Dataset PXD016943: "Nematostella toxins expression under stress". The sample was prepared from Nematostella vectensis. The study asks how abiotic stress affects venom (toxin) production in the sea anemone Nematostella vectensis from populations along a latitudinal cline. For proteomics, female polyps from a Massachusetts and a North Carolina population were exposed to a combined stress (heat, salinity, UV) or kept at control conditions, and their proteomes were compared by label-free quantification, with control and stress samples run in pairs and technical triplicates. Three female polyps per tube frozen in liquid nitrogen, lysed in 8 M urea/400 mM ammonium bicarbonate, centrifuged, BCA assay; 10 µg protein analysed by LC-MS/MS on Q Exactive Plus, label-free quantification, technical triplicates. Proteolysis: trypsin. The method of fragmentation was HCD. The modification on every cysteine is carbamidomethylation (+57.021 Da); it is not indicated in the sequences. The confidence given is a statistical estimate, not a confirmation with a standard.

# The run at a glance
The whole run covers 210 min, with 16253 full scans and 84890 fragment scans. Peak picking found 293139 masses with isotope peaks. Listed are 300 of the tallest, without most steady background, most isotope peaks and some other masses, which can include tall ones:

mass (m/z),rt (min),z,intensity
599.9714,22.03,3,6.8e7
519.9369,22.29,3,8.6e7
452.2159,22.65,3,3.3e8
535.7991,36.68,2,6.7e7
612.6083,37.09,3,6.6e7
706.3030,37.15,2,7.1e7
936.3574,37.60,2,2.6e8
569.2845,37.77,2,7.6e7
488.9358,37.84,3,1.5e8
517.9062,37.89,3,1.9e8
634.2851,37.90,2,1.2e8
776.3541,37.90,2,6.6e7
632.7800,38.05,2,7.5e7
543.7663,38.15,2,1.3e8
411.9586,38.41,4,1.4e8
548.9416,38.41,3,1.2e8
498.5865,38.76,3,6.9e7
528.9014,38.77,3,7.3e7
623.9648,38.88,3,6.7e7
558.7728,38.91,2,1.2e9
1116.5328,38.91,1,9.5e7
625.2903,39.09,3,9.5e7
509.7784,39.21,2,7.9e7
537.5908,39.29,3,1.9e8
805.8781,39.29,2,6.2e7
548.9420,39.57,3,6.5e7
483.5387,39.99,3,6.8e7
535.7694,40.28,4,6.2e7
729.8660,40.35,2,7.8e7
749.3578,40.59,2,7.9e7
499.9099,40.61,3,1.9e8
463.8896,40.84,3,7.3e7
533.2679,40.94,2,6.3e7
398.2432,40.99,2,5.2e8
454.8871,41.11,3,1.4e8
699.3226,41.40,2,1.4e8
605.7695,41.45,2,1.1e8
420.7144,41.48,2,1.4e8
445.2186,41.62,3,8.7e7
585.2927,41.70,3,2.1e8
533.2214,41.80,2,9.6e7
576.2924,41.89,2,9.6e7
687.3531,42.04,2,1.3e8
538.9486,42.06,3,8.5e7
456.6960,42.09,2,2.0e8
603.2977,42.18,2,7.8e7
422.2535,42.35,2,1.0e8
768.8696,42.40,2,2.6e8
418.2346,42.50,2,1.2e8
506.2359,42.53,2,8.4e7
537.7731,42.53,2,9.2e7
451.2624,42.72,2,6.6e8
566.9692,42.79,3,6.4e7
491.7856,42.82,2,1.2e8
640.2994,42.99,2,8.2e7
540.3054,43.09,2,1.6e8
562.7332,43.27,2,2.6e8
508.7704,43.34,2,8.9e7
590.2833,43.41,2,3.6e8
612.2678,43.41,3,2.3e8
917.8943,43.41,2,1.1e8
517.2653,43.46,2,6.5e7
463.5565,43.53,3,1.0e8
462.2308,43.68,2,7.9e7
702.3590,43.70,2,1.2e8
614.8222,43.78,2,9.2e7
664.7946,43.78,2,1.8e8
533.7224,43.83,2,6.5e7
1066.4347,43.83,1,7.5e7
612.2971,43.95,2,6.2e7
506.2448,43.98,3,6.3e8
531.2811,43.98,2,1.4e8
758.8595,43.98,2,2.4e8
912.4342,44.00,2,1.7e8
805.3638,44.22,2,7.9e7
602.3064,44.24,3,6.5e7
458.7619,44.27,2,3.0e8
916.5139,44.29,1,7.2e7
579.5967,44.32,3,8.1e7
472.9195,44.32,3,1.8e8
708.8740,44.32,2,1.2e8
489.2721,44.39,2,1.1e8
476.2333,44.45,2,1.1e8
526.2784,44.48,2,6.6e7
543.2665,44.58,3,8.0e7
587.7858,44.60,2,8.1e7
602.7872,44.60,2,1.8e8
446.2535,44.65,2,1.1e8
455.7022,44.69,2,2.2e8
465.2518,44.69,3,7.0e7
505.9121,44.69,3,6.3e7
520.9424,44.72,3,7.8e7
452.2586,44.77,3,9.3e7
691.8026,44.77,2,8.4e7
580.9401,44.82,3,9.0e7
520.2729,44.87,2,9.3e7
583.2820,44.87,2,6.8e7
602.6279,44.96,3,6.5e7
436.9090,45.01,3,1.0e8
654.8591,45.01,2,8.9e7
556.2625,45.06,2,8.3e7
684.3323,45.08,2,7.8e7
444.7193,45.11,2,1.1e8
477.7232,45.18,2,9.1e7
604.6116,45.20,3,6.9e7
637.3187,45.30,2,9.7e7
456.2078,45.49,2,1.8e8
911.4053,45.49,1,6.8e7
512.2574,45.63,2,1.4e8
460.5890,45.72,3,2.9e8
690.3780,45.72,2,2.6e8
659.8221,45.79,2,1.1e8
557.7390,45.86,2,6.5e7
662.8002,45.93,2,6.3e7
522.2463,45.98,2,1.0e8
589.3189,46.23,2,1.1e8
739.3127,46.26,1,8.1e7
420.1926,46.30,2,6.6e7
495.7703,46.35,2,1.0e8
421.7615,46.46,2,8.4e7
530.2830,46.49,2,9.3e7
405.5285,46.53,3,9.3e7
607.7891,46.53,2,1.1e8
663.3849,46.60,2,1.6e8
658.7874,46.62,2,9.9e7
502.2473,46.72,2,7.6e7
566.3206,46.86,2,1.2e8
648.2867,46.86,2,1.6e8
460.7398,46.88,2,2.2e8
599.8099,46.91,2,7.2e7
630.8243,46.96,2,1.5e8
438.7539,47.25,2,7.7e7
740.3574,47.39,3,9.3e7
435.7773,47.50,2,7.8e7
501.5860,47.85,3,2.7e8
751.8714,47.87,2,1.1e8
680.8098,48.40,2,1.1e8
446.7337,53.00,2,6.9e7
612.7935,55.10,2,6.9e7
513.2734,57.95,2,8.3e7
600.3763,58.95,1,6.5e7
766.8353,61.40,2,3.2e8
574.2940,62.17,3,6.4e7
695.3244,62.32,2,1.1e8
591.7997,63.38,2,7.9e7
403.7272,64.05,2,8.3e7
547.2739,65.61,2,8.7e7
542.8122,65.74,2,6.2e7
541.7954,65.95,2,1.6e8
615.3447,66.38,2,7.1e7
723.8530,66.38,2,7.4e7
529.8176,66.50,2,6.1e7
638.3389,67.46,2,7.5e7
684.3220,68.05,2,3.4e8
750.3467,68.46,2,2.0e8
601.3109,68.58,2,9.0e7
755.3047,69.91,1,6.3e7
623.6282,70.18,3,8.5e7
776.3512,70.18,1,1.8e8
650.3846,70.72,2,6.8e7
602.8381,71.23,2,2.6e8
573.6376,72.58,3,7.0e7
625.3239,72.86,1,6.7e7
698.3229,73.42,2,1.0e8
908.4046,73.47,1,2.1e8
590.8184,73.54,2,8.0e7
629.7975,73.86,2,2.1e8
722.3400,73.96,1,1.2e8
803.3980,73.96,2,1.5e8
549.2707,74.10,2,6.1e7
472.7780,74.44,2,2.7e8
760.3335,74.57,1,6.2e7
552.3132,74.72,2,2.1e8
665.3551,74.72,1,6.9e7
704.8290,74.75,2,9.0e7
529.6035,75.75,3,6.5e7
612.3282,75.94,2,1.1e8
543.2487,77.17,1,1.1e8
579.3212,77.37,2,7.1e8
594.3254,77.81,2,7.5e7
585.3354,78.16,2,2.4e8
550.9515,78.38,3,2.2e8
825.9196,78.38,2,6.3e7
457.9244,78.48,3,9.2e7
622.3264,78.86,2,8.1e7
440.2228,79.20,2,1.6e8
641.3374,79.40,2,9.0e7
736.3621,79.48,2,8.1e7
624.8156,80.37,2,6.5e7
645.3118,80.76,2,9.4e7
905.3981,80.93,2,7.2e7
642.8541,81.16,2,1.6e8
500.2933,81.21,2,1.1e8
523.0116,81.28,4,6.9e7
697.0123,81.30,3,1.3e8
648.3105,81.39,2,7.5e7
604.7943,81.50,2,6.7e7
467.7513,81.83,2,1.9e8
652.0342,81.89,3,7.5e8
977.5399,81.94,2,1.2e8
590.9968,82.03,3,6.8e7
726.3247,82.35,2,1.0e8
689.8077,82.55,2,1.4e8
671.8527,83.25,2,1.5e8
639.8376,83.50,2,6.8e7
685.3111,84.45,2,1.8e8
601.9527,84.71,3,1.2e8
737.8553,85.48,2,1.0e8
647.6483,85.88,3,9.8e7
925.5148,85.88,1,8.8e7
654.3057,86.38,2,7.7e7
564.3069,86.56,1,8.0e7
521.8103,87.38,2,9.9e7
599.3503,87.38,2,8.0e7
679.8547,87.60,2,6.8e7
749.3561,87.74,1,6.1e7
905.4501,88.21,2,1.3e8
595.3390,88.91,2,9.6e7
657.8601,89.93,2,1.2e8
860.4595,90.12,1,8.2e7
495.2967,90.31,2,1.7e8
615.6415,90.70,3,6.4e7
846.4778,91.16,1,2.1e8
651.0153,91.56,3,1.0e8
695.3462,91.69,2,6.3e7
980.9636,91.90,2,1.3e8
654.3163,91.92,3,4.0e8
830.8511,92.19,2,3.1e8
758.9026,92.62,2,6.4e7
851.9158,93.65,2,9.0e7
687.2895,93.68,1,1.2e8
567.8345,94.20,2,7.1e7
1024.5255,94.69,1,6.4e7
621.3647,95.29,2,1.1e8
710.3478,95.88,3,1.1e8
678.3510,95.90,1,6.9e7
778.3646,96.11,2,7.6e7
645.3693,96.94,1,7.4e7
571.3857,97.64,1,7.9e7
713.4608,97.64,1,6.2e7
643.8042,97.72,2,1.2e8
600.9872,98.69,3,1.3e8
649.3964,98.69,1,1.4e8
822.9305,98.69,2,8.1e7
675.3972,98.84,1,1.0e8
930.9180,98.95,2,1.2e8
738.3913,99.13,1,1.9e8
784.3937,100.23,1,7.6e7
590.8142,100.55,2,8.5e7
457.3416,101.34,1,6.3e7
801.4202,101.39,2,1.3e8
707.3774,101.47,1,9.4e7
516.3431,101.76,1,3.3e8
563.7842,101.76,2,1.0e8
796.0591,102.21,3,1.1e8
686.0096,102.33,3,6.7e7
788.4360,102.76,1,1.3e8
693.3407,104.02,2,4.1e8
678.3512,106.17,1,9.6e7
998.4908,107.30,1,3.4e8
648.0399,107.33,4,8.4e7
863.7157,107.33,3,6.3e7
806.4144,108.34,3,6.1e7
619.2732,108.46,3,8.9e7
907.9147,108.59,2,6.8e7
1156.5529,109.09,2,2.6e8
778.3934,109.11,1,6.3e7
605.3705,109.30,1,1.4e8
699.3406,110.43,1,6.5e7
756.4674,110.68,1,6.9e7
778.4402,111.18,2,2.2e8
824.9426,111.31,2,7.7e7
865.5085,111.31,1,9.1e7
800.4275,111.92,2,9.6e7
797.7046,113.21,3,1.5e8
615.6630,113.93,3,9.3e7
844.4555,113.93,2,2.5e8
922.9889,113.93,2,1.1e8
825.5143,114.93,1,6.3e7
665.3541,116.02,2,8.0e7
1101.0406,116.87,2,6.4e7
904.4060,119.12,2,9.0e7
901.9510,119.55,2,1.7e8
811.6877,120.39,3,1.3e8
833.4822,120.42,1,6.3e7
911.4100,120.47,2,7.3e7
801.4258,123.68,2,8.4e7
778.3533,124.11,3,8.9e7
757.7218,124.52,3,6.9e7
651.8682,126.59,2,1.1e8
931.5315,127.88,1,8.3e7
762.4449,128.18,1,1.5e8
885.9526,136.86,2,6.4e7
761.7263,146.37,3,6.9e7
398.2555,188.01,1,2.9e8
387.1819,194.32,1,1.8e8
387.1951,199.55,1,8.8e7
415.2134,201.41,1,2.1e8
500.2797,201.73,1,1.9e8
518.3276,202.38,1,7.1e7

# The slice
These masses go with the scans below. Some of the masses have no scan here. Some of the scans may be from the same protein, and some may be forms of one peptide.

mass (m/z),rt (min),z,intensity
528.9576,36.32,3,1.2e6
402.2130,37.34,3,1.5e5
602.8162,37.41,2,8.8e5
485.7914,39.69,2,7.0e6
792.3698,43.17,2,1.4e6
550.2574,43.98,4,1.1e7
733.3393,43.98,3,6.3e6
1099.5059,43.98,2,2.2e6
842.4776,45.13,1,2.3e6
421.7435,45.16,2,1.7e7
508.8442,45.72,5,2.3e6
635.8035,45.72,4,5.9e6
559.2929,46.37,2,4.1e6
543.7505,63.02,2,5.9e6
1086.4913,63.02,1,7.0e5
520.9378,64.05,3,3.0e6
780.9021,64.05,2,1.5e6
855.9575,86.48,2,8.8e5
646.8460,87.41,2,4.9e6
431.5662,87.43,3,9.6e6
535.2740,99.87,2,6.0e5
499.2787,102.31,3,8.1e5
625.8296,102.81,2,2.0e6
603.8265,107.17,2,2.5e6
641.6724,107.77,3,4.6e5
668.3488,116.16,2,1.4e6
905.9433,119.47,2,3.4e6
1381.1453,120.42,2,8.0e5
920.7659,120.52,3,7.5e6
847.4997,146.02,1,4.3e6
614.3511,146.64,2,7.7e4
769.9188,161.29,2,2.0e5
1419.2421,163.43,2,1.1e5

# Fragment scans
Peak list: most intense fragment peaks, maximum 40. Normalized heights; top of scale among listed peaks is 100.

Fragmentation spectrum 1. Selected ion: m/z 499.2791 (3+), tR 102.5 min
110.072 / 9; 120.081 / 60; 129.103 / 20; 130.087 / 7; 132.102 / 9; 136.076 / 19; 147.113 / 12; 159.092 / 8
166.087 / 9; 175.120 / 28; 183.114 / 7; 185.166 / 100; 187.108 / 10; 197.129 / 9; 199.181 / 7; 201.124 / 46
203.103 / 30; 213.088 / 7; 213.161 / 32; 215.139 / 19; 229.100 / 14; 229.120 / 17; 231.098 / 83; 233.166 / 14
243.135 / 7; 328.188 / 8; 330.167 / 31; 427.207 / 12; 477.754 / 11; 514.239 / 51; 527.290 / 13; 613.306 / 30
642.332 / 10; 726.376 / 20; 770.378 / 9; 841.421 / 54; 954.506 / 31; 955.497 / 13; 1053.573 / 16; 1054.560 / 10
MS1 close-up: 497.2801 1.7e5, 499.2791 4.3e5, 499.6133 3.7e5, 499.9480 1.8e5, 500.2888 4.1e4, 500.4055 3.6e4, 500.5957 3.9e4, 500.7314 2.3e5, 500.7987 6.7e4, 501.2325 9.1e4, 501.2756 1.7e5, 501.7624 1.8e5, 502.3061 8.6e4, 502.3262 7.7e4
Peak annotations:
y_1 +R	175.120
y_3 +HD	427.207
y_4 +S	514.239
y_5 +V	613.306
y_7 +DL	841.421
y_8 +I	954.506
y_8^2	477.754
y_9 +V	1053.573
y_9^2	527.290
y_11^2 +TE	642.332
b_2 +VL	213.161
a_2	185.166
internal VS	187.108
internal LT-H2O	197.129
internal EV-CO	201.124
internal TE-CO	203.103
internal TE-H2O	213.088
internal LT	215.139
internal EV	229.120
internal TE	231.098
internal VID	328.188
internal TEV	330.167
imm H	110.072
Match: VLTEVIDLVSHDR (near certain, 99%)

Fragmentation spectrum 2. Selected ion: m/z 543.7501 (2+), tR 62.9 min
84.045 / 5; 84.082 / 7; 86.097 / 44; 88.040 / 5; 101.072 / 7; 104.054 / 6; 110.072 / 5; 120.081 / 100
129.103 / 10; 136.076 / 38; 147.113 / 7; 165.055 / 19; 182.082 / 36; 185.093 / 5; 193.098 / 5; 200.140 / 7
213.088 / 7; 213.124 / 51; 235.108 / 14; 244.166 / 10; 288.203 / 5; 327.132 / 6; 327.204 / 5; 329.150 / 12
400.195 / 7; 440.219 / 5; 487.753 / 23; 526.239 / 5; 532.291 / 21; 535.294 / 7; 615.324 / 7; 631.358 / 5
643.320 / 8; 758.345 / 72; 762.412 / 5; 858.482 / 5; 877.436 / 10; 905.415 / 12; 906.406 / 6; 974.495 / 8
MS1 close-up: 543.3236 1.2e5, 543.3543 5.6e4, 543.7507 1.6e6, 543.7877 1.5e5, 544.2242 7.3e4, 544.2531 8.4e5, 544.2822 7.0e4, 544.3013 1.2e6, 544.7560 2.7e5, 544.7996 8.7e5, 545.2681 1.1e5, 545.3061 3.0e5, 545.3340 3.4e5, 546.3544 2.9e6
Peak annotations:
y_1 +Y	182.082
y_2 +F	329.150
b_3 +RQD	400.195
b_6 +GSV	643.320
b_7 +D	758.345
b_8 +F	905.415
b_5-H2O	526.239
a_6	615.324
imm Q-NH3	84.045
imm D	88.040
imm Q	101.072
imm F	120.081
imm Y	136.076
Match: RQDGSVDFY (near certain, 98%)

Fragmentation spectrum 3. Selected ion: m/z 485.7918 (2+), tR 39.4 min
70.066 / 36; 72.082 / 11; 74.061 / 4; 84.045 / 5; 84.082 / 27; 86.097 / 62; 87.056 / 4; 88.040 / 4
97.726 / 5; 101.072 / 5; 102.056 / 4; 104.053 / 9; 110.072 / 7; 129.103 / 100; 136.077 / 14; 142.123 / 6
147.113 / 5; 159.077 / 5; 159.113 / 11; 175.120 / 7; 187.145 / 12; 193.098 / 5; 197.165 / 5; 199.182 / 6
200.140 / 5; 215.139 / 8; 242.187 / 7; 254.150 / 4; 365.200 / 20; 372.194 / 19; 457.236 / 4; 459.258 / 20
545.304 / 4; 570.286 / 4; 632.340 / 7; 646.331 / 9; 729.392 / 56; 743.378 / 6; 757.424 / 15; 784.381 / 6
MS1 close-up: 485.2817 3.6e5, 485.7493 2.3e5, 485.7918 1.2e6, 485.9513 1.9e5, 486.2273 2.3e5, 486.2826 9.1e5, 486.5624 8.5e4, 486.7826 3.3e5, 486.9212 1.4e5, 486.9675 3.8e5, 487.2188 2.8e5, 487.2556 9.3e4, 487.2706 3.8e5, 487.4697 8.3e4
Peak annotations:
y_1 +R	175.120
y_5	545.304
y_6 +S	632.340
y_7 +P	729.392
y_7^2	365.200
b_2 +KI	242.187
imm P	70.066
imm E-H2O	84.045
imm K-NH3	84.082
imm L/I	86.097
imm E	102.056
Match: KIPSLAGER (near certain, 98%)

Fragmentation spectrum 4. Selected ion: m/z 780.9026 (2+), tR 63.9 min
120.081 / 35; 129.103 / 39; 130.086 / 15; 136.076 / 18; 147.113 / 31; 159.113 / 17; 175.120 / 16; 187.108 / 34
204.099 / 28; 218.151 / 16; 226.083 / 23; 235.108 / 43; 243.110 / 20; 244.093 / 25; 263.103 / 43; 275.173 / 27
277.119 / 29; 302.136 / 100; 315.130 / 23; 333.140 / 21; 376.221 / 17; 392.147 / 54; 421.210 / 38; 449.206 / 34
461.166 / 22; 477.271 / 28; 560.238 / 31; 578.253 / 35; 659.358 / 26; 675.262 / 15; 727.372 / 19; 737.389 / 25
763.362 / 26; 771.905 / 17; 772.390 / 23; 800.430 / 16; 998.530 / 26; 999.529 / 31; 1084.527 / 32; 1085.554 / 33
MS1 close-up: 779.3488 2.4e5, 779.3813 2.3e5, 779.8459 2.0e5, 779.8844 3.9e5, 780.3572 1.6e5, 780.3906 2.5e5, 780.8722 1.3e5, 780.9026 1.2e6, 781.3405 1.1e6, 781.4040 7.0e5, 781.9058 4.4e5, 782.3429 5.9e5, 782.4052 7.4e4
Peak annotations:
y_1 +K	147.113
y_2 +A	218.151
y_3 +G	275.173
y_4 +T	376.221
y_5 +T	477.271
y_12^2	659.358
b_2 +NE	244.093
b_6	727.372
b_9 +LED	1084.527
y_1-H2O	129.103
y_1-NH3	130.086
b_2-H2O	226.083
prec-H2O^2	771.905
prec-NH3^2	772.390
Match: NELRVDLEDTTGAK (near certain, 99%)

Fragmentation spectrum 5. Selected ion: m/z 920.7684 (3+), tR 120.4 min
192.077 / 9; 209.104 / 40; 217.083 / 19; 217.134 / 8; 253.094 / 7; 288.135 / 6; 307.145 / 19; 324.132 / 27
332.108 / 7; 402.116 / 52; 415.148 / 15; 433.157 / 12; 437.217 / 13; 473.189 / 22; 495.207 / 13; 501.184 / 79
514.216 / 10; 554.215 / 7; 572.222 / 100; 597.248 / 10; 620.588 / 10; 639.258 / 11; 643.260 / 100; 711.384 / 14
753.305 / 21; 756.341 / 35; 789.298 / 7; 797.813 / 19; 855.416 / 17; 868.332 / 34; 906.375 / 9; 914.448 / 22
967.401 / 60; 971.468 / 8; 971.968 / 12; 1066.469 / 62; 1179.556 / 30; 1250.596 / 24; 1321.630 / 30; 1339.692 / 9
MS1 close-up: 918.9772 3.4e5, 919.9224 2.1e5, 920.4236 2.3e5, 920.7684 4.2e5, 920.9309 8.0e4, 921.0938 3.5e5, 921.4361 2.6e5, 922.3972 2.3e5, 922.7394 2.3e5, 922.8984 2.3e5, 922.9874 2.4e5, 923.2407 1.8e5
Peak annotations:
y_6	711.384
y_12	1339.692
y_16^2	914.448
y_17^2 +N	971.468
b_2 +SE	217.083
b_3 +D	332.108
b_4 +T	433.157
b_4-H2O	415.148
b_5-H2O	514.216
y_17^2 M+1	971.968
Match: SEDTVTWNPEFDGEDTLLGQIEHK (very likely, 90%)

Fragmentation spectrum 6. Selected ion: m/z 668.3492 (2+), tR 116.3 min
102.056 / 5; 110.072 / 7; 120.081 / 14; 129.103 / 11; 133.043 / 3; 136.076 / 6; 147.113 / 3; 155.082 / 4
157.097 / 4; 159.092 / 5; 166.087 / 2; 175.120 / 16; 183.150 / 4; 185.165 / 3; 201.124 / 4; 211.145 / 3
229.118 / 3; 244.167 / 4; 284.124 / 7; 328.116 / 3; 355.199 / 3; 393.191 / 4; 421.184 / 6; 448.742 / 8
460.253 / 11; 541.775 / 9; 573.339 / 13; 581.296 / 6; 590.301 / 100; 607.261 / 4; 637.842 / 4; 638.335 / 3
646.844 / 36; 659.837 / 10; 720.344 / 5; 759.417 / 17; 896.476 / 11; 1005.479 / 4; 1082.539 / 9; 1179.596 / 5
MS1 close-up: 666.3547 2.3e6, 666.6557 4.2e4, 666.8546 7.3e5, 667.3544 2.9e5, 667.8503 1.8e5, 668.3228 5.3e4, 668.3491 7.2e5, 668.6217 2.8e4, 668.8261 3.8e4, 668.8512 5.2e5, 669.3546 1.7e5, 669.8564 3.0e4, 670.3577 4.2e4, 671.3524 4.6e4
Peak annotations:
y_1 +R	175.120
y_4 +GLD	460.253
y_5 +L	573.339
y_6 +W	759.417
y_7 +H	896.476
y_7^2	448.742
y_9 +GE	1082.539
y_9^2	541.775
y_10 +P	1179.596
y_10^2	590.301
b_1 +(carb)-L	157.097
b_10^2	581.296
a_1	129.103
prec-NH3^2	659.837
internal PG	155.082
internal LD-CO	201.124
internal LD	229.118
internal PGE	284.124
internal PGEH	421.184
internal PGEHW	607.261
internal PGEHWL	720.344
imm E	102.056
imm H	110.072
imm W	159.092
Match: (carb)-LPGEHWLGLDR (very likely, 90%)

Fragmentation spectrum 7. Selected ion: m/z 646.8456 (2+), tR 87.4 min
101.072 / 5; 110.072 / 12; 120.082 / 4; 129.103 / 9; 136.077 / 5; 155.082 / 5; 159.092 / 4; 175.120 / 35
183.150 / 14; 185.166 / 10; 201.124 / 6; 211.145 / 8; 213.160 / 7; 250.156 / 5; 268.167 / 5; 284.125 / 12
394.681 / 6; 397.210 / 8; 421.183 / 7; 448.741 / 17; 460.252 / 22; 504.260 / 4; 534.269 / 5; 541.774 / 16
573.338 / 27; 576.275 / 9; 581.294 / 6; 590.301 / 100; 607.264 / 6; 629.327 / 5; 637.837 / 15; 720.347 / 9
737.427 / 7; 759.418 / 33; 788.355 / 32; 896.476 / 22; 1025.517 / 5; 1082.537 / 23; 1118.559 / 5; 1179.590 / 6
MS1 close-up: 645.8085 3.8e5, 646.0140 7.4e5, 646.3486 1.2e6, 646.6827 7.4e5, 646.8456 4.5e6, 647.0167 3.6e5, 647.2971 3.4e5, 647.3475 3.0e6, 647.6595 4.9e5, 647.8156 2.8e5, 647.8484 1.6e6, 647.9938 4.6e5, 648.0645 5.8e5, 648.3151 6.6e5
Against scan 6, the neutral mass is about 43.01 Da lighter. Recurring here: scan 6's y_5, y_6, y_7, y_7^2, y_9, y_9^2, y_10 and y_10^2.
Peak annotations:
y_1 +R	175.120
y_4 +GLD	460.252
y_5 +L	573.338
y_6 +W	759.418
y_7 +H	896.476
y_7^2	448.741
y_8 +E	1025.517
y_9 +G	1082.537
y_9^2	541.774
y_10 +P	1179.590
y_10^2	590.301
b_2 +LP	211.145
b_3 +G	268.167
b_4 +E	397.210
b_5 +H	534.269
b_6 +W	720.347
b_10	1118.559
y_8-H2O^2	504.260
y_10-H2O^2	581.294
b_3-H2O	250.156
a_2	183.150
prec-H2O^2	637.837
internal PG	155.082
internal PGE	284.125
internal PGEH	421.183
internal PGEHW	607.264
imm H	110.072
imm W	159.092
Match: LPGEHWLGLDR (near certain, 99%)

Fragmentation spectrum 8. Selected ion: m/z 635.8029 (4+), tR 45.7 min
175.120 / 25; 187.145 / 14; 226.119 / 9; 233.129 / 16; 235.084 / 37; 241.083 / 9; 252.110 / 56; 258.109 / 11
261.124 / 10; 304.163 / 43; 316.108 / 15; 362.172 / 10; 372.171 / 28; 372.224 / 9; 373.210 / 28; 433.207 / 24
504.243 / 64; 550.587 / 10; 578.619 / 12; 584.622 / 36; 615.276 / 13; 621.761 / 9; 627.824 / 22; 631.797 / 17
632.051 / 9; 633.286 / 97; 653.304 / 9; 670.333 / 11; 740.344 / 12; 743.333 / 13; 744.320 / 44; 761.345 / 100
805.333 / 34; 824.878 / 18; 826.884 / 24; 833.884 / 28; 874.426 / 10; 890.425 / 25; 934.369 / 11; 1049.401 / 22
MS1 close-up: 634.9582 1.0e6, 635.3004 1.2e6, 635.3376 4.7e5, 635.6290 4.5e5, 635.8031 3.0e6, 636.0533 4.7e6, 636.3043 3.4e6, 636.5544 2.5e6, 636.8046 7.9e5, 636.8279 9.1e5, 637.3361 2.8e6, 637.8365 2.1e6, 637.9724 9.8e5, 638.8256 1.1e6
Peak annotations:
y_1 +R	175.120
y_2 +E	304.163
y_3 +E	433.207
y_4 +A	504.243
y_5 +E	633.286
y_6 +Q	761.345
y_7 +I	874.426
b_6	805.333
b_7 +E	934.369
b_8 +D	1049.401
b_10^2 +KK	653.304
b_13^2 +PYT	833.884
b_14^2 +I	890.425
y_5-H2O	615.276
y_6-H2O	743.333
y_6-NH3	744.320
y_6-H2O^2	372.171
b_13-H2O^2	824.878
internal PY-CO	233.129
internal QE	258.109
internal PY	261.124
internal PYT	362.172
internal DKK	372.224
Match: WREMSDEDKKPYTIQEAEER (near certain, 99%)

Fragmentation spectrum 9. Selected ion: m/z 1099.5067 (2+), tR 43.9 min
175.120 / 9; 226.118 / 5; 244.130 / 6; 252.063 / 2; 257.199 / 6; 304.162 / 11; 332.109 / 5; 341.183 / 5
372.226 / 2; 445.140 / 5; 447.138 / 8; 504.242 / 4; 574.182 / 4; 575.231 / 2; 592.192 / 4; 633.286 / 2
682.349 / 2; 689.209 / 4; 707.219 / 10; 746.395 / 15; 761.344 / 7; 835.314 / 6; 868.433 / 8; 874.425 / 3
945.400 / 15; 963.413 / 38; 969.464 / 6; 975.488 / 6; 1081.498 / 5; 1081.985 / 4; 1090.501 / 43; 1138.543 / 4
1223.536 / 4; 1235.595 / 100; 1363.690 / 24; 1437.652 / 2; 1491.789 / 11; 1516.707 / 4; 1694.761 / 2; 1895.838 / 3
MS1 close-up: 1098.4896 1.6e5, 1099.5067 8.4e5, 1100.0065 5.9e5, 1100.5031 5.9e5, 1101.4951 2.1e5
Against scan 8, this peptide measures about 342.18 Da lighter. The peaks in common include scan 8's y_1, y_2, y_4, y_5, y_6 and y_7. Moved by the same mass: that scan's b_7 to 592.192 (b_5 here), b_8 to 707.219 (b_6 here).
Peak annotations:
y_1 +R	175.120
y_2 +E	304.162
y_4 +AE	504.242
y_5 +E	633.286
y_6 +Q	761.344
y_7 +I	874.425
y_8 +T	975.488
y_9 +Y	1138.543
y_10 +P	1235.595
y_11 +K	1363.690
y_11^2	682.349
y_12 +K	1491.789
y_12^2	746.395
y_14^2 +ED	868.433
y_16^2 +SD	969.464
b_5	592.192
b_6 +D	707.219
b_7 +K	835.314
b_8 +K	963.413
b_10 +PY	1223.536
b_12 +TI	1437.652
b_14 +QE	1694.761
b_4-H2O	445.140
b_5-H2O	574.182
b_6-H2O	689.209
b_8-H2O	945.400
prec-H2O^2	1090.501
internal DK	244.130
internal KK	257.199
internal SDE	332.109
internal DKK	372.226
internal SDED	447.138
Match: EMSDEDKKPYTIQEAEER (near certain, 99%)

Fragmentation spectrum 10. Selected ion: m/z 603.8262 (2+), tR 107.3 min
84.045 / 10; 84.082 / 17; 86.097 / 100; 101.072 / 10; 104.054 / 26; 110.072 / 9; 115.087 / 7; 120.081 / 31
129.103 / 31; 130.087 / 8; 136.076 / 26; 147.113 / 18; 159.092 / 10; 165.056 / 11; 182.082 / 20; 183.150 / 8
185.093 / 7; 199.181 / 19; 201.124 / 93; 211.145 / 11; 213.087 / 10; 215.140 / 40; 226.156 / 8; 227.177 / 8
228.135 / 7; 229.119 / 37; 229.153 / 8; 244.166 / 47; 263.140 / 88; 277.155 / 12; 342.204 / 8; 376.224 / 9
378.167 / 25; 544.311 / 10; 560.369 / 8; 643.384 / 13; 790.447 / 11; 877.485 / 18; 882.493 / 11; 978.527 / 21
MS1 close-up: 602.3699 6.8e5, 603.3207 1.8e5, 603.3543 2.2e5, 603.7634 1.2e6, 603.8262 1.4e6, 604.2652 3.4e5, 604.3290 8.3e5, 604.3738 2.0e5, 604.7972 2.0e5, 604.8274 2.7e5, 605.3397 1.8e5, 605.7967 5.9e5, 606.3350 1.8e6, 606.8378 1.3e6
Peak annotations:
y_1 +K	147.113
y_2 +P	244.166
y_5 +NSV	544.311
y_6 +V	643.384
y_7 +F	790.447
y_8 +S	877.485
y_9 +T	978.527
b_2 +DL	229.119
y_1-H2O	129.103
y_1-NH3	130.087
y_2-H2O	226.156
a_2	201.124
internal LT	215.140
imm K-NH3	84.082
imm L/I	86.097
imm F	120.081
Match: DLTSFVNSVPK (near certain, 99%)

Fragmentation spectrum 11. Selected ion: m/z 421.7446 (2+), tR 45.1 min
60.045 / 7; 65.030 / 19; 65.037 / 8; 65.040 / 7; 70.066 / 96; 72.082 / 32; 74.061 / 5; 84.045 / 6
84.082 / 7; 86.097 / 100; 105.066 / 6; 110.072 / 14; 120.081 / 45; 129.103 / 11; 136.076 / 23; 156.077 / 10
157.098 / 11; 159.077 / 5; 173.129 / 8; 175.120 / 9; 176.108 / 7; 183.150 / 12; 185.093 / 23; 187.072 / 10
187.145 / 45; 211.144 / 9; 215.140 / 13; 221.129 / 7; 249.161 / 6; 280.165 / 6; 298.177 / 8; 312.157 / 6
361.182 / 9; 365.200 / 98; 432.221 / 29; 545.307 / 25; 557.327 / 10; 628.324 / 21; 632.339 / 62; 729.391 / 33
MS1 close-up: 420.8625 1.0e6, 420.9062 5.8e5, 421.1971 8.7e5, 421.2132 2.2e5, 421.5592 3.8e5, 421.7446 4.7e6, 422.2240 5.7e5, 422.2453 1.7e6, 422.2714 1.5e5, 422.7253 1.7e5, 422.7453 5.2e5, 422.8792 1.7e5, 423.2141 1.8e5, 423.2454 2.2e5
Compared with scan 3, the neutral mass is about 128.09 Da lighter. The peaks in common include that scan's y_1, y_5, y_6, y_7 and y_7^2.
Peak annotations:
y_1 +R	175.120
y_3 +GE	361.182
y_4 +A	432.221
y_5 +L	545.307
y_6 +S	632.339
y_7 +P	729.391
y_7^2	365.200
b_2 +IP	211.144
b_3 +S	298.177
b_3-H2O	280.165
a_2	183.150
internal PS-CO	157.098
internal GE-CO	159.077
internal PS	185.093
internal GE	187.072
imm S	60.045
imm P	70.066
imm E-H2O	84.045
imm L/I	86.097
Match: IPSLAGER (very likely, 95%)

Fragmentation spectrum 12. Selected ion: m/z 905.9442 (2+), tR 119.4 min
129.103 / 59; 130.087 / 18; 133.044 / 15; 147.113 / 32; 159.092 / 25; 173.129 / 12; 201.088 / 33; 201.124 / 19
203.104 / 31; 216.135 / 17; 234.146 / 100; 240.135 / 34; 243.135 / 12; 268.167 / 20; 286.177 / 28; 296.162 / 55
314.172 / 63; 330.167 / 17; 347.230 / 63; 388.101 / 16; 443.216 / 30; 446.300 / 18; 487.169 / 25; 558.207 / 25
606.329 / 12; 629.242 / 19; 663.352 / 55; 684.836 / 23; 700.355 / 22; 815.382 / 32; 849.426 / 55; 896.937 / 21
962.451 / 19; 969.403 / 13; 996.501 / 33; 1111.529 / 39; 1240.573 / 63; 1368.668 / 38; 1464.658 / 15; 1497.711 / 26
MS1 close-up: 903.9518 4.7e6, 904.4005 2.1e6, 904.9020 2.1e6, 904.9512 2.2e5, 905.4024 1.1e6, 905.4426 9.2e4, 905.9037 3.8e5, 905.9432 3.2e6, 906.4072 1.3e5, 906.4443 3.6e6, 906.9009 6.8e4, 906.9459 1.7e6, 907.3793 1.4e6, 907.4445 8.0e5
Peak annotations:
y_1 +K	147.113
y_2 +S	234.146
y_3 +L	347.230
y_4 +V	446.300
y_5 +C	606.329
y_6 +G	663.352
y_7 +W	849.426
y_8 +F	996.501
y_9 +D	1111.529
y_10 +E	1240.573
y_11 +K	1368.668
y_11^2	684.836
y_12 +E	1497.711
b_2 +(ac)-AS	201.088
b_3 +L	314.172
b_4 +E	443.216
b_6 +KE	700.355
b_7 +D	815.382
b_8 +F	962.451
b_12	1464.658
y_1-H2O	129.103
y_1-NH3	130.087
y_2-H2O	216.135
b_3-H2O	296.162
a_3	286.177
prec-H2O^2	896.937
internal SL-CO	173.129
internal SL	201.124
internal LE	243.135
internal SLE	330.167
imm C(cam)	133.044
imm W	159.092
Match: (ac)-ASLEKEDFWGCVLSK (near certain, 99%)

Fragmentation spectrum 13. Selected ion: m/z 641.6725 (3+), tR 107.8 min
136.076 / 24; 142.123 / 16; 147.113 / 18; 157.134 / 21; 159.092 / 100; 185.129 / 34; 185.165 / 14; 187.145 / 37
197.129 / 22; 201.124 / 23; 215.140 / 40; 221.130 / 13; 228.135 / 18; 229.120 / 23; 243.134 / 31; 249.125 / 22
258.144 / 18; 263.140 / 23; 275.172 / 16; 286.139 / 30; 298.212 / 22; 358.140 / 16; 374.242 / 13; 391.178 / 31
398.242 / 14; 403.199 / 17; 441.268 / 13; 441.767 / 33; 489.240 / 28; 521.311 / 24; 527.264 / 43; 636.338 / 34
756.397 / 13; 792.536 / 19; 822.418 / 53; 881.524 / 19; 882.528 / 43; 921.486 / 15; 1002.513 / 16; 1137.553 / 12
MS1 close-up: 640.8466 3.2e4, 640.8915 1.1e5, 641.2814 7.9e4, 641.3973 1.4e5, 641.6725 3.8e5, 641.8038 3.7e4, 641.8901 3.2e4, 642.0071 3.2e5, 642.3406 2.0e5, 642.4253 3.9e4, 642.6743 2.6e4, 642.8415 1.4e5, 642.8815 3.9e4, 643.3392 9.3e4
Peak annotations:
y_1 +K	147.113
y_2 +Q	275.172
y_3 +V	374.242
y_4 +F	521.311
y_5 +D	636.338
y_6 +W	822.418
y_7 +V	921.486
y_9 +SE	1137.553
b_2 +IT	215.140
b_9	1002.513
y_2-NH3	258.144
y_6-NH3^2	403.199
b_2-H2O	197.129
a_2	187.145
internal IS	201.124
internal VQ	228.135
internal EV	229.120
imm W	159.092
Match: ITNDKTISEVWDFVQK (near certain, 99%)

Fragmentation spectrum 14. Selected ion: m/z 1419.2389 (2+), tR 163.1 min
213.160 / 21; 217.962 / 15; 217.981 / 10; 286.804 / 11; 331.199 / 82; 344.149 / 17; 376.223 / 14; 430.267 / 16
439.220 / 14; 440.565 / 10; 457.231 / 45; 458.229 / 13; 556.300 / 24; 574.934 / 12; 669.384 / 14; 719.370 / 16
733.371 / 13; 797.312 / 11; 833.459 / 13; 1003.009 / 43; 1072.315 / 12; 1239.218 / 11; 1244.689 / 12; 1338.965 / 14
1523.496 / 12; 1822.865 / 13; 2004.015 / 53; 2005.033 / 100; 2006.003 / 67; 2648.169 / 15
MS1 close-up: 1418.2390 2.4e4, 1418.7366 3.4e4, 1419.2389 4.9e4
Peak annotations:
y_3 +PSK	331.199
y_4 +V	430.267
y_18	2004.015
b_2 +LV	213.160
b_4 +ED	457.231
b_5 +V	556.300
b_6 +L	669.384
b_4-H2O	439.220
internal VED	344.149
internal VLY	376.223
y_18 M+1	2005.033
Match: LVEDVLYPPFEDGWGDTLFLVVPSK via the M+2 peak (very likely, 90%)

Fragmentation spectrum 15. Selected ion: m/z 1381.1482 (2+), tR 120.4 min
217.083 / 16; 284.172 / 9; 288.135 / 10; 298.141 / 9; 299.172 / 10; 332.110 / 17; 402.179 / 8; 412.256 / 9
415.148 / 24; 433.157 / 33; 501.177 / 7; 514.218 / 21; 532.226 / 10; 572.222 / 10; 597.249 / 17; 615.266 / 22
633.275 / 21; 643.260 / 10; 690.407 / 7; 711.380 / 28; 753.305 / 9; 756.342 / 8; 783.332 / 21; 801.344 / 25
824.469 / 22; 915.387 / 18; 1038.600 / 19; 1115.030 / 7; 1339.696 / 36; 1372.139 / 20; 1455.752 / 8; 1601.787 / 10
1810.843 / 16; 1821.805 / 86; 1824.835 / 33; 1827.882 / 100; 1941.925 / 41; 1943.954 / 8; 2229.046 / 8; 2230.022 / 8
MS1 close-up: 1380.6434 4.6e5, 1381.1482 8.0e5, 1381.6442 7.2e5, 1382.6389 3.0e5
Peak annotations:
y_2 +HK	284.172
y_6	711.380
y_7 +L	824.469
y_9 +TL	1038.600
y_12 +GED	1339.696
y_14 +FD	1601.787
y_16 +PE	1827.882
y_17 +N	1941.925
y_19 +TW	2229.046
y_19^2	1115.030
b_2 +SE	217.083
b_3 +D	332.110
b_4 +T	433.157
b_5 +V	532.226
b_6 +T	633.275
y_16-NH3	1810.843
b_4-H2O	415.148
b_5-H2O	514.218
b_6-H2O	615.266
b_7-H2O	801.344
b_8-H2O	915.387
internal TW	288.135
internal LGQ	299.172
internal TWN	402.179
internal LLGQ	412.256
Match: SEDTVTWNPEFDGEDTLLGQIEHK via the M+1 peak (near certain, 99%)

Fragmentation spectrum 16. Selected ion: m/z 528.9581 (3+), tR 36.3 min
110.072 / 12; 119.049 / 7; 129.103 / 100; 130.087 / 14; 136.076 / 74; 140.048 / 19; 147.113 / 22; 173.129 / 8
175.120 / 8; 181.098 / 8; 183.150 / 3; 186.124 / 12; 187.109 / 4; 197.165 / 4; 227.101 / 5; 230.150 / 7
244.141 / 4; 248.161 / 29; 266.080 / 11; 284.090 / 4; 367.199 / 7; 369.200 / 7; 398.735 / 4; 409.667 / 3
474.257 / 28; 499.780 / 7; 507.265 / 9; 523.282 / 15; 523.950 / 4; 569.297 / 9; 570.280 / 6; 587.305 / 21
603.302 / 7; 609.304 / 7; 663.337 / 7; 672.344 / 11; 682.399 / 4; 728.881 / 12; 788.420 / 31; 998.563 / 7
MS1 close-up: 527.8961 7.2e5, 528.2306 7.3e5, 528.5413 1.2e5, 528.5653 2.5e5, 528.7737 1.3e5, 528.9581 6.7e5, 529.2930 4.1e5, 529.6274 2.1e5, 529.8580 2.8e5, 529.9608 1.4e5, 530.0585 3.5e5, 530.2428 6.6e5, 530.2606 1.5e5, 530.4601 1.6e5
Peak annotations:
y_1 +K	147.113
y_2 +T	248.161
y_4 +PE	474.257
y_5 +E	603.302
y_7 +GK	788.420
y_9 +PI	998.563
y_9^2	499.780
y_12^2 +EES	672.344
y_13^2 +I	728.881
b_5	587.305
y_1-H2O	129.103
y_1-NH3	130.087
y_2-H2O	230.150
y_12-H2O^2	663.337
b_5-H2O	569.297
b_5-NH3	570.280
prec-NH3^3	523.282
internal GK	186.124
internal EP	227.101
Match: KIEESPIGKEPETK (near certain, 99%)

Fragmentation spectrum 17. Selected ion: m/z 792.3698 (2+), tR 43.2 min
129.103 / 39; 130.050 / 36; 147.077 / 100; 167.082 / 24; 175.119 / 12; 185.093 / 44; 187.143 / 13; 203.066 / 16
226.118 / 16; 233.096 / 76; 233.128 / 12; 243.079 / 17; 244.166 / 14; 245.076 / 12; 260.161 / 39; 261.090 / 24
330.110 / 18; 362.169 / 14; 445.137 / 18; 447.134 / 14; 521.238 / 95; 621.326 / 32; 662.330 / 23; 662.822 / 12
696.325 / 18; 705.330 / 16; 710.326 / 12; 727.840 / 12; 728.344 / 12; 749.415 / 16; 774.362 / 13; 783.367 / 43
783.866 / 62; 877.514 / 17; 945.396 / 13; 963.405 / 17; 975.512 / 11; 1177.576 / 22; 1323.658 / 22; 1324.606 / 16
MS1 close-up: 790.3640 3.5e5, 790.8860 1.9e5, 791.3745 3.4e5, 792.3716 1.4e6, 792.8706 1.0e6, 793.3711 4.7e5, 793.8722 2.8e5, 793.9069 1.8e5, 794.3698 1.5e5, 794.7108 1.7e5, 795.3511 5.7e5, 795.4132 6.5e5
Against scan 9, the neutral mass is about 614.27 Da lighter. The peaks in common include scan 9's b_8. Shifted by that mass, divided by the ion's charge: that scan's y_10 to 621.326 (y_5 here), y_11 to 749.415 (y_6 here), y_12 to 877.514 (y_7 here), y_16^2 to 662.330 (y_11^2 here).
Peak annotations:
y_1 +Q	147.077
y_2 +I	260.161
y_5 +PYT	621.326
y_6 +K	749.415
y_7 +K	877.514
y_11	1323.658
y_11^2	662.330
y_12^2 +M	727.840
b_2 +EM	261.090
b_8	963.405
y_1-NH3	130.050
y_8-NH3	975.512
b_2-H2O	243.079
b_3-H2O	330.110
b_4-H2O	445.137
b_8-H2O	945.396
b_12-H2O^2	710.326
a_2	233.096
prec-H2O^2	783.367
prec-NH3^2	783.866
internal SD	203.066
internal DE	245.076
internal PYT	362.169
internal SDED	447.134
y_12^2 M+1	728.344
Match: EMSDEDKKPYTIQ (near certain, 99%)

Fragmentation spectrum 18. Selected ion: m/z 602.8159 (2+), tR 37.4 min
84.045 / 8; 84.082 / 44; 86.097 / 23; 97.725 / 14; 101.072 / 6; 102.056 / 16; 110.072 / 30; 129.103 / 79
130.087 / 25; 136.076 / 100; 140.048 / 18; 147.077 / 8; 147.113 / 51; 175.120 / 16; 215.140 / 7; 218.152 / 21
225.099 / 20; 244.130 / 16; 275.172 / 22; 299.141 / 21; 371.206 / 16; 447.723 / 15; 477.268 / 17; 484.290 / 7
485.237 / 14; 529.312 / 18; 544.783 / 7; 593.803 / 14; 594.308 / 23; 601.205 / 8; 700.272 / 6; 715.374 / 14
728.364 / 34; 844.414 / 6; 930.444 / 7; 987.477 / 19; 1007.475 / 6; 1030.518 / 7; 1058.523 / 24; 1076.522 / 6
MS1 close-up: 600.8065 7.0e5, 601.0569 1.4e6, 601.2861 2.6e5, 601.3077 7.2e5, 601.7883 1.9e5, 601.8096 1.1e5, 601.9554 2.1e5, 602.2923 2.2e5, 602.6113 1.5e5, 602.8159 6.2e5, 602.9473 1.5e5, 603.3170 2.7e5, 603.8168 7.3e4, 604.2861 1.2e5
Compared with scan 4, this peptide measures about 356.17 Da lighter. Recurring here: scan 4's y_1, y_2, y_3 and y_5. Shifted by that mass: that scan's b_6 to 371.206 (b_3 here), b_9 to 728.364 (b_6 here).
Peak annotations:
y_1 +K	147.113
y_2 +A	218.152
y_3 +G	275.172
y_5 +TT	477.268
b_3 +RVD	371.206
b_4 +L	484.290
b_6 +ED	728.364
b_8 +TT	930.444
b_9 +G	987.477
b_10 +A	1058.523
y_1-H2O	129.103
y_1-NH3	130.087
y_10-H2O	1030.518
b_9-H2O^2	485.237
prec-H2O^2	593.803
prec-NH3^2	594.308
imm E-H2O	84.045
imm K-NH3	84.082
imm L/I	86.097
imm E	102.056
Match: RVDLEDTTGAK (near certain, 99%)

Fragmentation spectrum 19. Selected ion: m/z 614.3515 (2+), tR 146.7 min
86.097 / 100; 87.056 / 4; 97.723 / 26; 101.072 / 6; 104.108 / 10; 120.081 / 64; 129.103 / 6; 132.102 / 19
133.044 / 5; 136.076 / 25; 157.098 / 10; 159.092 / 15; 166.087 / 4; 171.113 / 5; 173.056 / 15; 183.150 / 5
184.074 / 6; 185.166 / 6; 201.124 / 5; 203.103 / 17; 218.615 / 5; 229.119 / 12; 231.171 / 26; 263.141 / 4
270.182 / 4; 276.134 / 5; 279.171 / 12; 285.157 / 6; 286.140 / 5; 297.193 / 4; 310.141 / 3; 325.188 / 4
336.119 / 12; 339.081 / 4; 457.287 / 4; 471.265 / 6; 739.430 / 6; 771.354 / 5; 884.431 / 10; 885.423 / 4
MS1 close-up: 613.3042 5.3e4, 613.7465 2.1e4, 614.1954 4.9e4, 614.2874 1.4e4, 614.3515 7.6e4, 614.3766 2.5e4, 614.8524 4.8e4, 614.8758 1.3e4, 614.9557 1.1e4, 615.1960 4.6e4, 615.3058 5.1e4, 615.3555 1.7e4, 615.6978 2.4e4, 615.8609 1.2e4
Peak annotations:
y_1 +L	132.102
y_2 +V	231.171
b_2 +VE	229.119
b_3 +G	286.140
b_8	771.354
b_9 +L	884.431
a_2	201.124
imm L/I	86.097
Match: VEGVDVGDLIVL (near certain, 99%)

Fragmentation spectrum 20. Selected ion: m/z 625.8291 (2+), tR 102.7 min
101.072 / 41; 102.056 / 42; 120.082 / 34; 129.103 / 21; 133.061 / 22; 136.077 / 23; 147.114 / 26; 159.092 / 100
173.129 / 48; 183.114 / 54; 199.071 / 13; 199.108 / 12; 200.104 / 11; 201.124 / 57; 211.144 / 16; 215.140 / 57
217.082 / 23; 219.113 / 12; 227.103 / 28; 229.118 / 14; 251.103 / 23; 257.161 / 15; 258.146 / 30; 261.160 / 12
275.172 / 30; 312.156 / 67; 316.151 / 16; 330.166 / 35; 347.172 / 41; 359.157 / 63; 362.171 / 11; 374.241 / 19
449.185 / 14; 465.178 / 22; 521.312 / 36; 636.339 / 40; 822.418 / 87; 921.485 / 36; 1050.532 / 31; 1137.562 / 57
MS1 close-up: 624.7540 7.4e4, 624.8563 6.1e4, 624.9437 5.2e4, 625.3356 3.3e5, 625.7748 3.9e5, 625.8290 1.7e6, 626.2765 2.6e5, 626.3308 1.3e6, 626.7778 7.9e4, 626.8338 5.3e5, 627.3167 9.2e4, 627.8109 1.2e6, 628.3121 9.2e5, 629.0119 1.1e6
Relative to scan 13, this peptide measures about 672.35 Da lighter. The peaks in common include scan 13's y_1, y_2, y_3, y_4, y_5, y_6, y_7 and y_9. Shifted by that mass: scan 13's b_9 to 330.166 (b_3 here).
Peak annotations:
y_1 +K	147.114
y_2 +Q	275.172
y_3 +V	374.241
y_4 +F	521.312
y_5 +D	636.339
y_6 +W	822.418
y_7 +V	921.485
y_8 +E	1050.532
y_9 +S	1137.562
b_2 +IS	201.124
b_3 +E	330.166
y_1-H2O	129.103
y_2-H2O	257.161
y_2-NH3	258.146
b_2-H2O	183.114
b_3-H2O	312.156
a_2	173.129
internal SE-H2O	199.071
internal SE	217.082
internal EV	229.118
internal SEV	316.151
internal DFV	362.171
internal WDF	449.185
imm Q	101.072
imm E	102.056
imm F	120.082
imm W	159.092
Match: ISEVWDFVQK (near certain, 99%)

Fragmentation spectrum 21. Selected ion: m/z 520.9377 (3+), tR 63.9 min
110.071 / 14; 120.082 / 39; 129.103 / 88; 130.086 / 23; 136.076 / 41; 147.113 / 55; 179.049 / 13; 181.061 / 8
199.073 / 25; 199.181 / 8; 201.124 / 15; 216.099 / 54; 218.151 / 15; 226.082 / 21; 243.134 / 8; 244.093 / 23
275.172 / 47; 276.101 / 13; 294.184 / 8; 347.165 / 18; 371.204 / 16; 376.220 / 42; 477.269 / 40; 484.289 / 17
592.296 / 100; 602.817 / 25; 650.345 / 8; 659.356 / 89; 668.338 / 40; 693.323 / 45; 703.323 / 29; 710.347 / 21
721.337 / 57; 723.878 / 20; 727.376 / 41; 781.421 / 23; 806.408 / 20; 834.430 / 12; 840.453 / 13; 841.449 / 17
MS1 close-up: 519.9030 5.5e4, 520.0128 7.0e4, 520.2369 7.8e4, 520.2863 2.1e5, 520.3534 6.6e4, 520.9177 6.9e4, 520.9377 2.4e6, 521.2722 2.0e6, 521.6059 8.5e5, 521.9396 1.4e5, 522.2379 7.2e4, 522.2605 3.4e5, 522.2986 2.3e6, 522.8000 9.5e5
Same neutral mass as scan 4, in a different charge state and at about the same time. The peaks in common include scan 4's b_2, b_6, y_1, y_2, y_3, y_4, y_5 and y_12^2.
Peak annotations:
y_1 +K	147.113
y_2 +A	218.151
y_3 +G	275.172
y_4 +T	376.220
y_5 +T	477.269
y_6 +D	592.296
y_7 +E	721.337
y_8 +L	834.430
y_11^2 +RVD	602.817
y_12^2 +L	659.356
y_13^2 +E	723.878
b_2 +NE	244.093
b_6	727.376
b_7 +L	840.453
y_1-H2O	129.103
y_1-NH3	130.086
y_2-NH3	201.124
y_7-H2O	703.323
y_12-H2O^2	650.345
b_2-H2O	226.082
b_6-NH3	710.347
a_2	216.099
internal EL	243.134
internal RVD	371.204
internal LRVD	484.289
Match: NELRVDLEDTTGAK (near certain, 99%)

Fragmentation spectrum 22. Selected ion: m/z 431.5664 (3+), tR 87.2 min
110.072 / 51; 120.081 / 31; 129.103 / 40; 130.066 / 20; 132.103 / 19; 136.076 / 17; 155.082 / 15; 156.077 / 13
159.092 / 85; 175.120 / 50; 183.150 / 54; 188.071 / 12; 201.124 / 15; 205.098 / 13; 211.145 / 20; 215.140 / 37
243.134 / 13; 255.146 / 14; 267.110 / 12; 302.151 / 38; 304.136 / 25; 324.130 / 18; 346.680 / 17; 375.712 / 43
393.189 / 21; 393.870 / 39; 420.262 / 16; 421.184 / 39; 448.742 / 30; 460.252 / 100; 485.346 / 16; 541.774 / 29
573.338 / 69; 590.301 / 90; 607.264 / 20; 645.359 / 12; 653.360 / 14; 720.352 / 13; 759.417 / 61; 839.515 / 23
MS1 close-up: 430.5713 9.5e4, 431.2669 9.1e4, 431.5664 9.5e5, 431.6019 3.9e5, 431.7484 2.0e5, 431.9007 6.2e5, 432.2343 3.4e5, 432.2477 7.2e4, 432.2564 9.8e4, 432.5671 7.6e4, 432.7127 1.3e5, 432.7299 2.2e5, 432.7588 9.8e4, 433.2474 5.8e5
Same neutral mass as scan 7, in a different charge state and at about the same time. Recurring here: scan 7's b_6, y_1, y_4, y_5, y_6, y_7^2, y_9^2 and y_10^2.
Peak annotations:
y_1 +R	175.120
y_4 +GLD	460.252
y_5 +L	573.338
y_6 +W	759.417
y_7^2 +H	448.742
y_9^2 +GE	541.774
y_10^2 +P	590.301
y_10^3	393.870
b_2 +LP	211.145
b_6	720.352
a_2	183.150
internal PG	155.082
internal EH	267.110
internal GEH	324.130
internal PGEH	421.184
internal PGEHW	607.264
imm H	110.072
imm W	159.092
Match: LPGEHWLGLDR (near certain, 99%)

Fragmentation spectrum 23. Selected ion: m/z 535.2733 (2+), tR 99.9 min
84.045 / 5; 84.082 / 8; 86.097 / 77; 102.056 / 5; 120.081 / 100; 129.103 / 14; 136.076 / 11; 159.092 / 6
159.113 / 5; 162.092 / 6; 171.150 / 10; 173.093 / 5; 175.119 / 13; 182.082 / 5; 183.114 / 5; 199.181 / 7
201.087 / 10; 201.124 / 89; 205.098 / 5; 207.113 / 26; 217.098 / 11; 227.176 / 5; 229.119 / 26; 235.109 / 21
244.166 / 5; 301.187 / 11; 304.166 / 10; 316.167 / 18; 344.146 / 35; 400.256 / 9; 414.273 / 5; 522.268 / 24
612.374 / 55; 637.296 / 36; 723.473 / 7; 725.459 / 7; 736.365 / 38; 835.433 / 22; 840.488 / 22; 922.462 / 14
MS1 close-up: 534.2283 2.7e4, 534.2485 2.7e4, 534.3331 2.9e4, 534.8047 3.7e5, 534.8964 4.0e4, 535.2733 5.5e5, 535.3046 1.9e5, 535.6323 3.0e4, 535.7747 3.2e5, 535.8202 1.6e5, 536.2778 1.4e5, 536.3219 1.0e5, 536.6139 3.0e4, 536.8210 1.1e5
Peak annotations:
y_1 +R	175.119
y_2 +E	304.166
y_4 +AF	522.268
y_5 +D	637.296
y_6 +V	736.365
y_7 +V	835.433
y_8 +S	922.462
b_2 +FS	235.109
b_2-H2O	217.098
b_3-H2O	316.167
a_2	207.113
imm E-H2O	84.045
imm E	102.056
imm F	120.081
Match: FSVVDAFER (near certain, 99%)

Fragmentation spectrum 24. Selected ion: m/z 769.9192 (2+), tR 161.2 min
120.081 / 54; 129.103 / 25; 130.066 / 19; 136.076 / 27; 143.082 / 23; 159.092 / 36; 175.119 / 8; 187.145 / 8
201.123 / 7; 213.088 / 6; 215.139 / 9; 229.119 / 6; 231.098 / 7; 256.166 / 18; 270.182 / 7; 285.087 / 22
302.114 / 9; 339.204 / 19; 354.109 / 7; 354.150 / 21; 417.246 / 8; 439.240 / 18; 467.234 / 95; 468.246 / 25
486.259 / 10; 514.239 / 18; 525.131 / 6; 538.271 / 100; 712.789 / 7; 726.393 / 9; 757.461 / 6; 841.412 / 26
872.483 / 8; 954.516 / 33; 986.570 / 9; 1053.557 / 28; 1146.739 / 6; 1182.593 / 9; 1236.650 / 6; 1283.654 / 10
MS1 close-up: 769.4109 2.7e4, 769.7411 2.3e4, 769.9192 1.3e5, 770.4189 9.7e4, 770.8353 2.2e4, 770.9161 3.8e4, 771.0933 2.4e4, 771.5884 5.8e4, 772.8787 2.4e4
Against scan 1, the neutral mass is about 43.01 Da heavier. The peaks in common include that scan's y_1, y_4, y_7, y_8 and y_9. Shifted by that mass: scan 1's b_2 to 256.166.
Peak annotations:
y_1 +R	175.119
y_4 +SHD	514.239
y_6 +LV	726.393
y_7 +D	841.412
y_8 +I	954.516
y_9 +V	1053.557
y_10 +E	1182.593
y_11 +T	1283.654
b_1 +(carb)-V	143.082
b_2 +L	256.166
b_4 +TE	486.259
b_3-H2O	339.204
b_4-H2O	468.246
Match: (carb)-VLTEVIDLVSHDR (very likely, 85%); else other (long shot, 15%)

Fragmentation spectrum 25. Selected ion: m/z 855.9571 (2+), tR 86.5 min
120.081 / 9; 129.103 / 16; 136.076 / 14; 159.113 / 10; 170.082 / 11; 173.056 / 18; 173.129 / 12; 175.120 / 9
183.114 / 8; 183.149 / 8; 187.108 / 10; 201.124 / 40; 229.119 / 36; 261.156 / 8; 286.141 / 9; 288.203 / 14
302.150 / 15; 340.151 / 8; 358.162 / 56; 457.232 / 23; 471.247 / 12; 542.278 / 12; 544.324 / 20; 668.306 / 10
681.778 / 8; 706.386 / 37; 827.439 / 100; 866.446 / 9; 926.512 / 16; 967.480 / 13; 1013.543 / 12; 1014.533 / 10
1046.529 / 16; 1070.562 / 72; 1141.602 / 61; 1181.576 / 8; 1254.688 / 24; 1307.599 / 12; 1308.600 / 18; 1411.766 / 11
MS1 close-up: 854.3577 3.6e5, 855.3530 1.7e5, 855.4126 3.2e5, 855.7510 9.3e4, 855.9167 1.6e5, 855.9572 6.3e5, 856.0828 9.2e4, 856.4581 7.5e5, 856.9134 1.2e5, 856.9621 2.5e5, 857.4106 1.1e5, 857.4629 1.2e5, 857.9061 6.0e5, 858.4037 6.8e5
Peak annotations:
y_1 +R	175.120
y_5	544.324
y_8 +PAD	827.439
y_9 +V	926.512
y_10 +S	1013.543
y_11 +G	1070.562
y_12 +A	1141.602
y_13 +L	1254.688
b_2 +VE	229.119
b_3 +E	358.162
b_4 +V	457.232
b_3-H2O	340.151
a_2	201.124
internal SV-CO	159.113
internal SV	187.108
internal EEVL	471.247
Match: VEEVLAGSVPADNVVGR (near certain, 99%)

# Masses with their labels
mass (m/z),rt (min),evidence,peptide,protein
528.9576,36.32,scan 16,KIEESPIGKEPETK,RRM domain-containing protein (A7RU25)
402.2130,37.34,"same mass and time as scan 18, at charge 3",RVDLEDTTGAK,Fibrinogen C-terminal domain-containing protein (A7SLX6)
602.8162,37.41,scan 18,RVDLEDTTGAK,Fibrinogen C-terminal domain-containing protein (A7SLX6)
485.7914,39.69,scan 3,KIPSLAGER,HMG box domain-containing protein (A7S3C7)
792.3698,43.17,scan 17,EMSDEDKKPYTIQ,HMG box domain-containing protein (A7S3C7)
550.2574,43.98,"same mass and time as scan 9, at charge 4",EMSDEDKKPYTIQEAEER,HMG box domain-containing protein (A7S3C7)
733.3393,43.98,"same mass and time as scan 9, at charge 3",EMSDEDKKPYTIQEAEER,HMG box domain-containing protein (A7S3C7)
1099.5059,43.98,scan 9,EMSDEDKKPYTIQEAEER,HMG box domain-containing protein (A7S3C7)
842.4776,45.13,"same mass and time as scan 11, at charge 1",IPSLAGER,HMG box domain-containing protein (A7S3C7)
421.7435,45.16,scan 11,IPSLAGER,HMG box domain-containing protein (A7S3C7)
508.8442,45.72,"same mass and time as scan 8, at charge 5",WREMSDEDKKPYTIQEAEER,HMG box domain-containing protein (A7S3C7)
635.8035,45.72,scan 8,WREMSDEDKKPYTIQEAEER,HMG box domain-containing protein (A7S3C7)
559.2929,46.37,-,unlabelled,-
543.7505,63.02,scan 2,RQDGSVDFY,Fibrinogen C-terminal domain-containing protein (A7SLX6)
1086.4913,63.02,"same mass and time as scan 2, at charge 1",RQDGSVDFY,Fibrinogen C-terminal domain-containing protein (A7SLX6)
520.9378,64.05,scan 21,NELRVDLEDTTGAK,Fibrinogen C-terminal domain-containing protein (A7SLX6)
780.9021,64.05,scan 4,NELRVDLEDTTGAK,Fibrinogen C-terminal domain-containing protein (A7SLX6)
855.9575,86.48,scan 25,VEEVLAGSVPADNVVGR,Eukaryotic translation initiation factor 3 subunit F (A7SIV6)
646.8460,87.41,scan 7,LPGEHWLGLDR,Fibrinogen C-terminal domain-containing protein (A7SLX6)
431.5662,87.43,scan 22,LPGEHWLGLDR,Fibrinogen C-terminal domain-containing protein (A7SLX6)
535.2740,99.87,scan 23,FSVVDAFER,Eukaryotic translation initiation factor 3 subunit F (A7SIV6)
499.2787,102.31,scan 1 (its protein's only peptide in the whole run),VLTEVIDLVSHDR,Uncharacterized protein (A7T485) (rests on one peptide)
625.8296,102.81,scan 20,ISEVWDFVQK,Nucleophosmin (A7RZK8)
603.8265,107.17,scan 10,DLTSFVNSVPK,Eukaryotic translation initiation factor 3 subunit F (A7SIV6)
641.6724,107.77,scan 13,ITNDKTISEVWDFVQK,Nucleophosmin (A7RZK8)
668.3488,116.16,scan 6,(carb)-LPGEHWLGLDR,Fibrinogen C-terminal domain-containing protein (A7SLX6)
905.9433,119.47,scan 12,(ac)-ASLEKEDFWGCVLSK,Nucleophosmin (A7RZK8)
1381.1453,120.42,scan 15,SEDTVTWNPEFDGEDTLLGQIEHK via the M+1 peak,Nucleophosmin (A7RZK8)
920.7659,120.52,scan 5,SEDTVTWNPEFDGEDTLLGQIEHK,Nucleophosmin (A7RZK8)
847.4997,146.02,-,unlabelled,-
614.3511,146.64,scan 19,VEGVDVGDLIVL,RRM domain-containing protein (A7RU25)
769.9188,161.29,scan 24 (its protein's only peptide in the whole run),(carb)-VLTEVIDLVSHDR,Uncharacterized protein (A7T485) (rests on one peptide)
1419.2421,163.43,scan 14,LVEDVLYPPFEDGWGDTLFLVVPSK via the M+2 peak,RRM domain-containing protein (A7RU25)

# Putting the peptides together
- Scans 2, 4, 6, 7, 18, 21 and 22: 4 peptides of Fibrinogen C-terminal domain-containing protein (NEMVEDRAFT_v1g123220, A7SLX6). These scans cover residues 18-26, 39-49 and 59-72 of its 188 residues.
- Scans 3, 8, 9, 11 and 17: 5 peptides of HMG box domain-containing protein (NEMVEDRAFT_v1g185184, A7S3C7). These scans cover residues 173-201 of its 264 residues.
- Scans 5, 12, 13, 15 and 20: 4 peptides of Nucleophosmin (NEMVEDRAFT_v1g241784, A7RZK8). These scans cover residues 2-40 and 344-359 of its 362 residues.
- Scans 10, 23 and 25: 3 peptides of Eukaryotic translation initiation factor 3 subunit F (NEMVEDRAFT_v1g230299, A7SIV6). These scans cover residues 16-24 and 206-233 of its 274 residues.
- Scans 14, 16 and 19: 3 peptides of RRM domain-containing protein (NEMVEDRAFT_v1g240700, A7RU25). These scans cover residues 59-83, 92-105 and 109-120 of its 291 residues.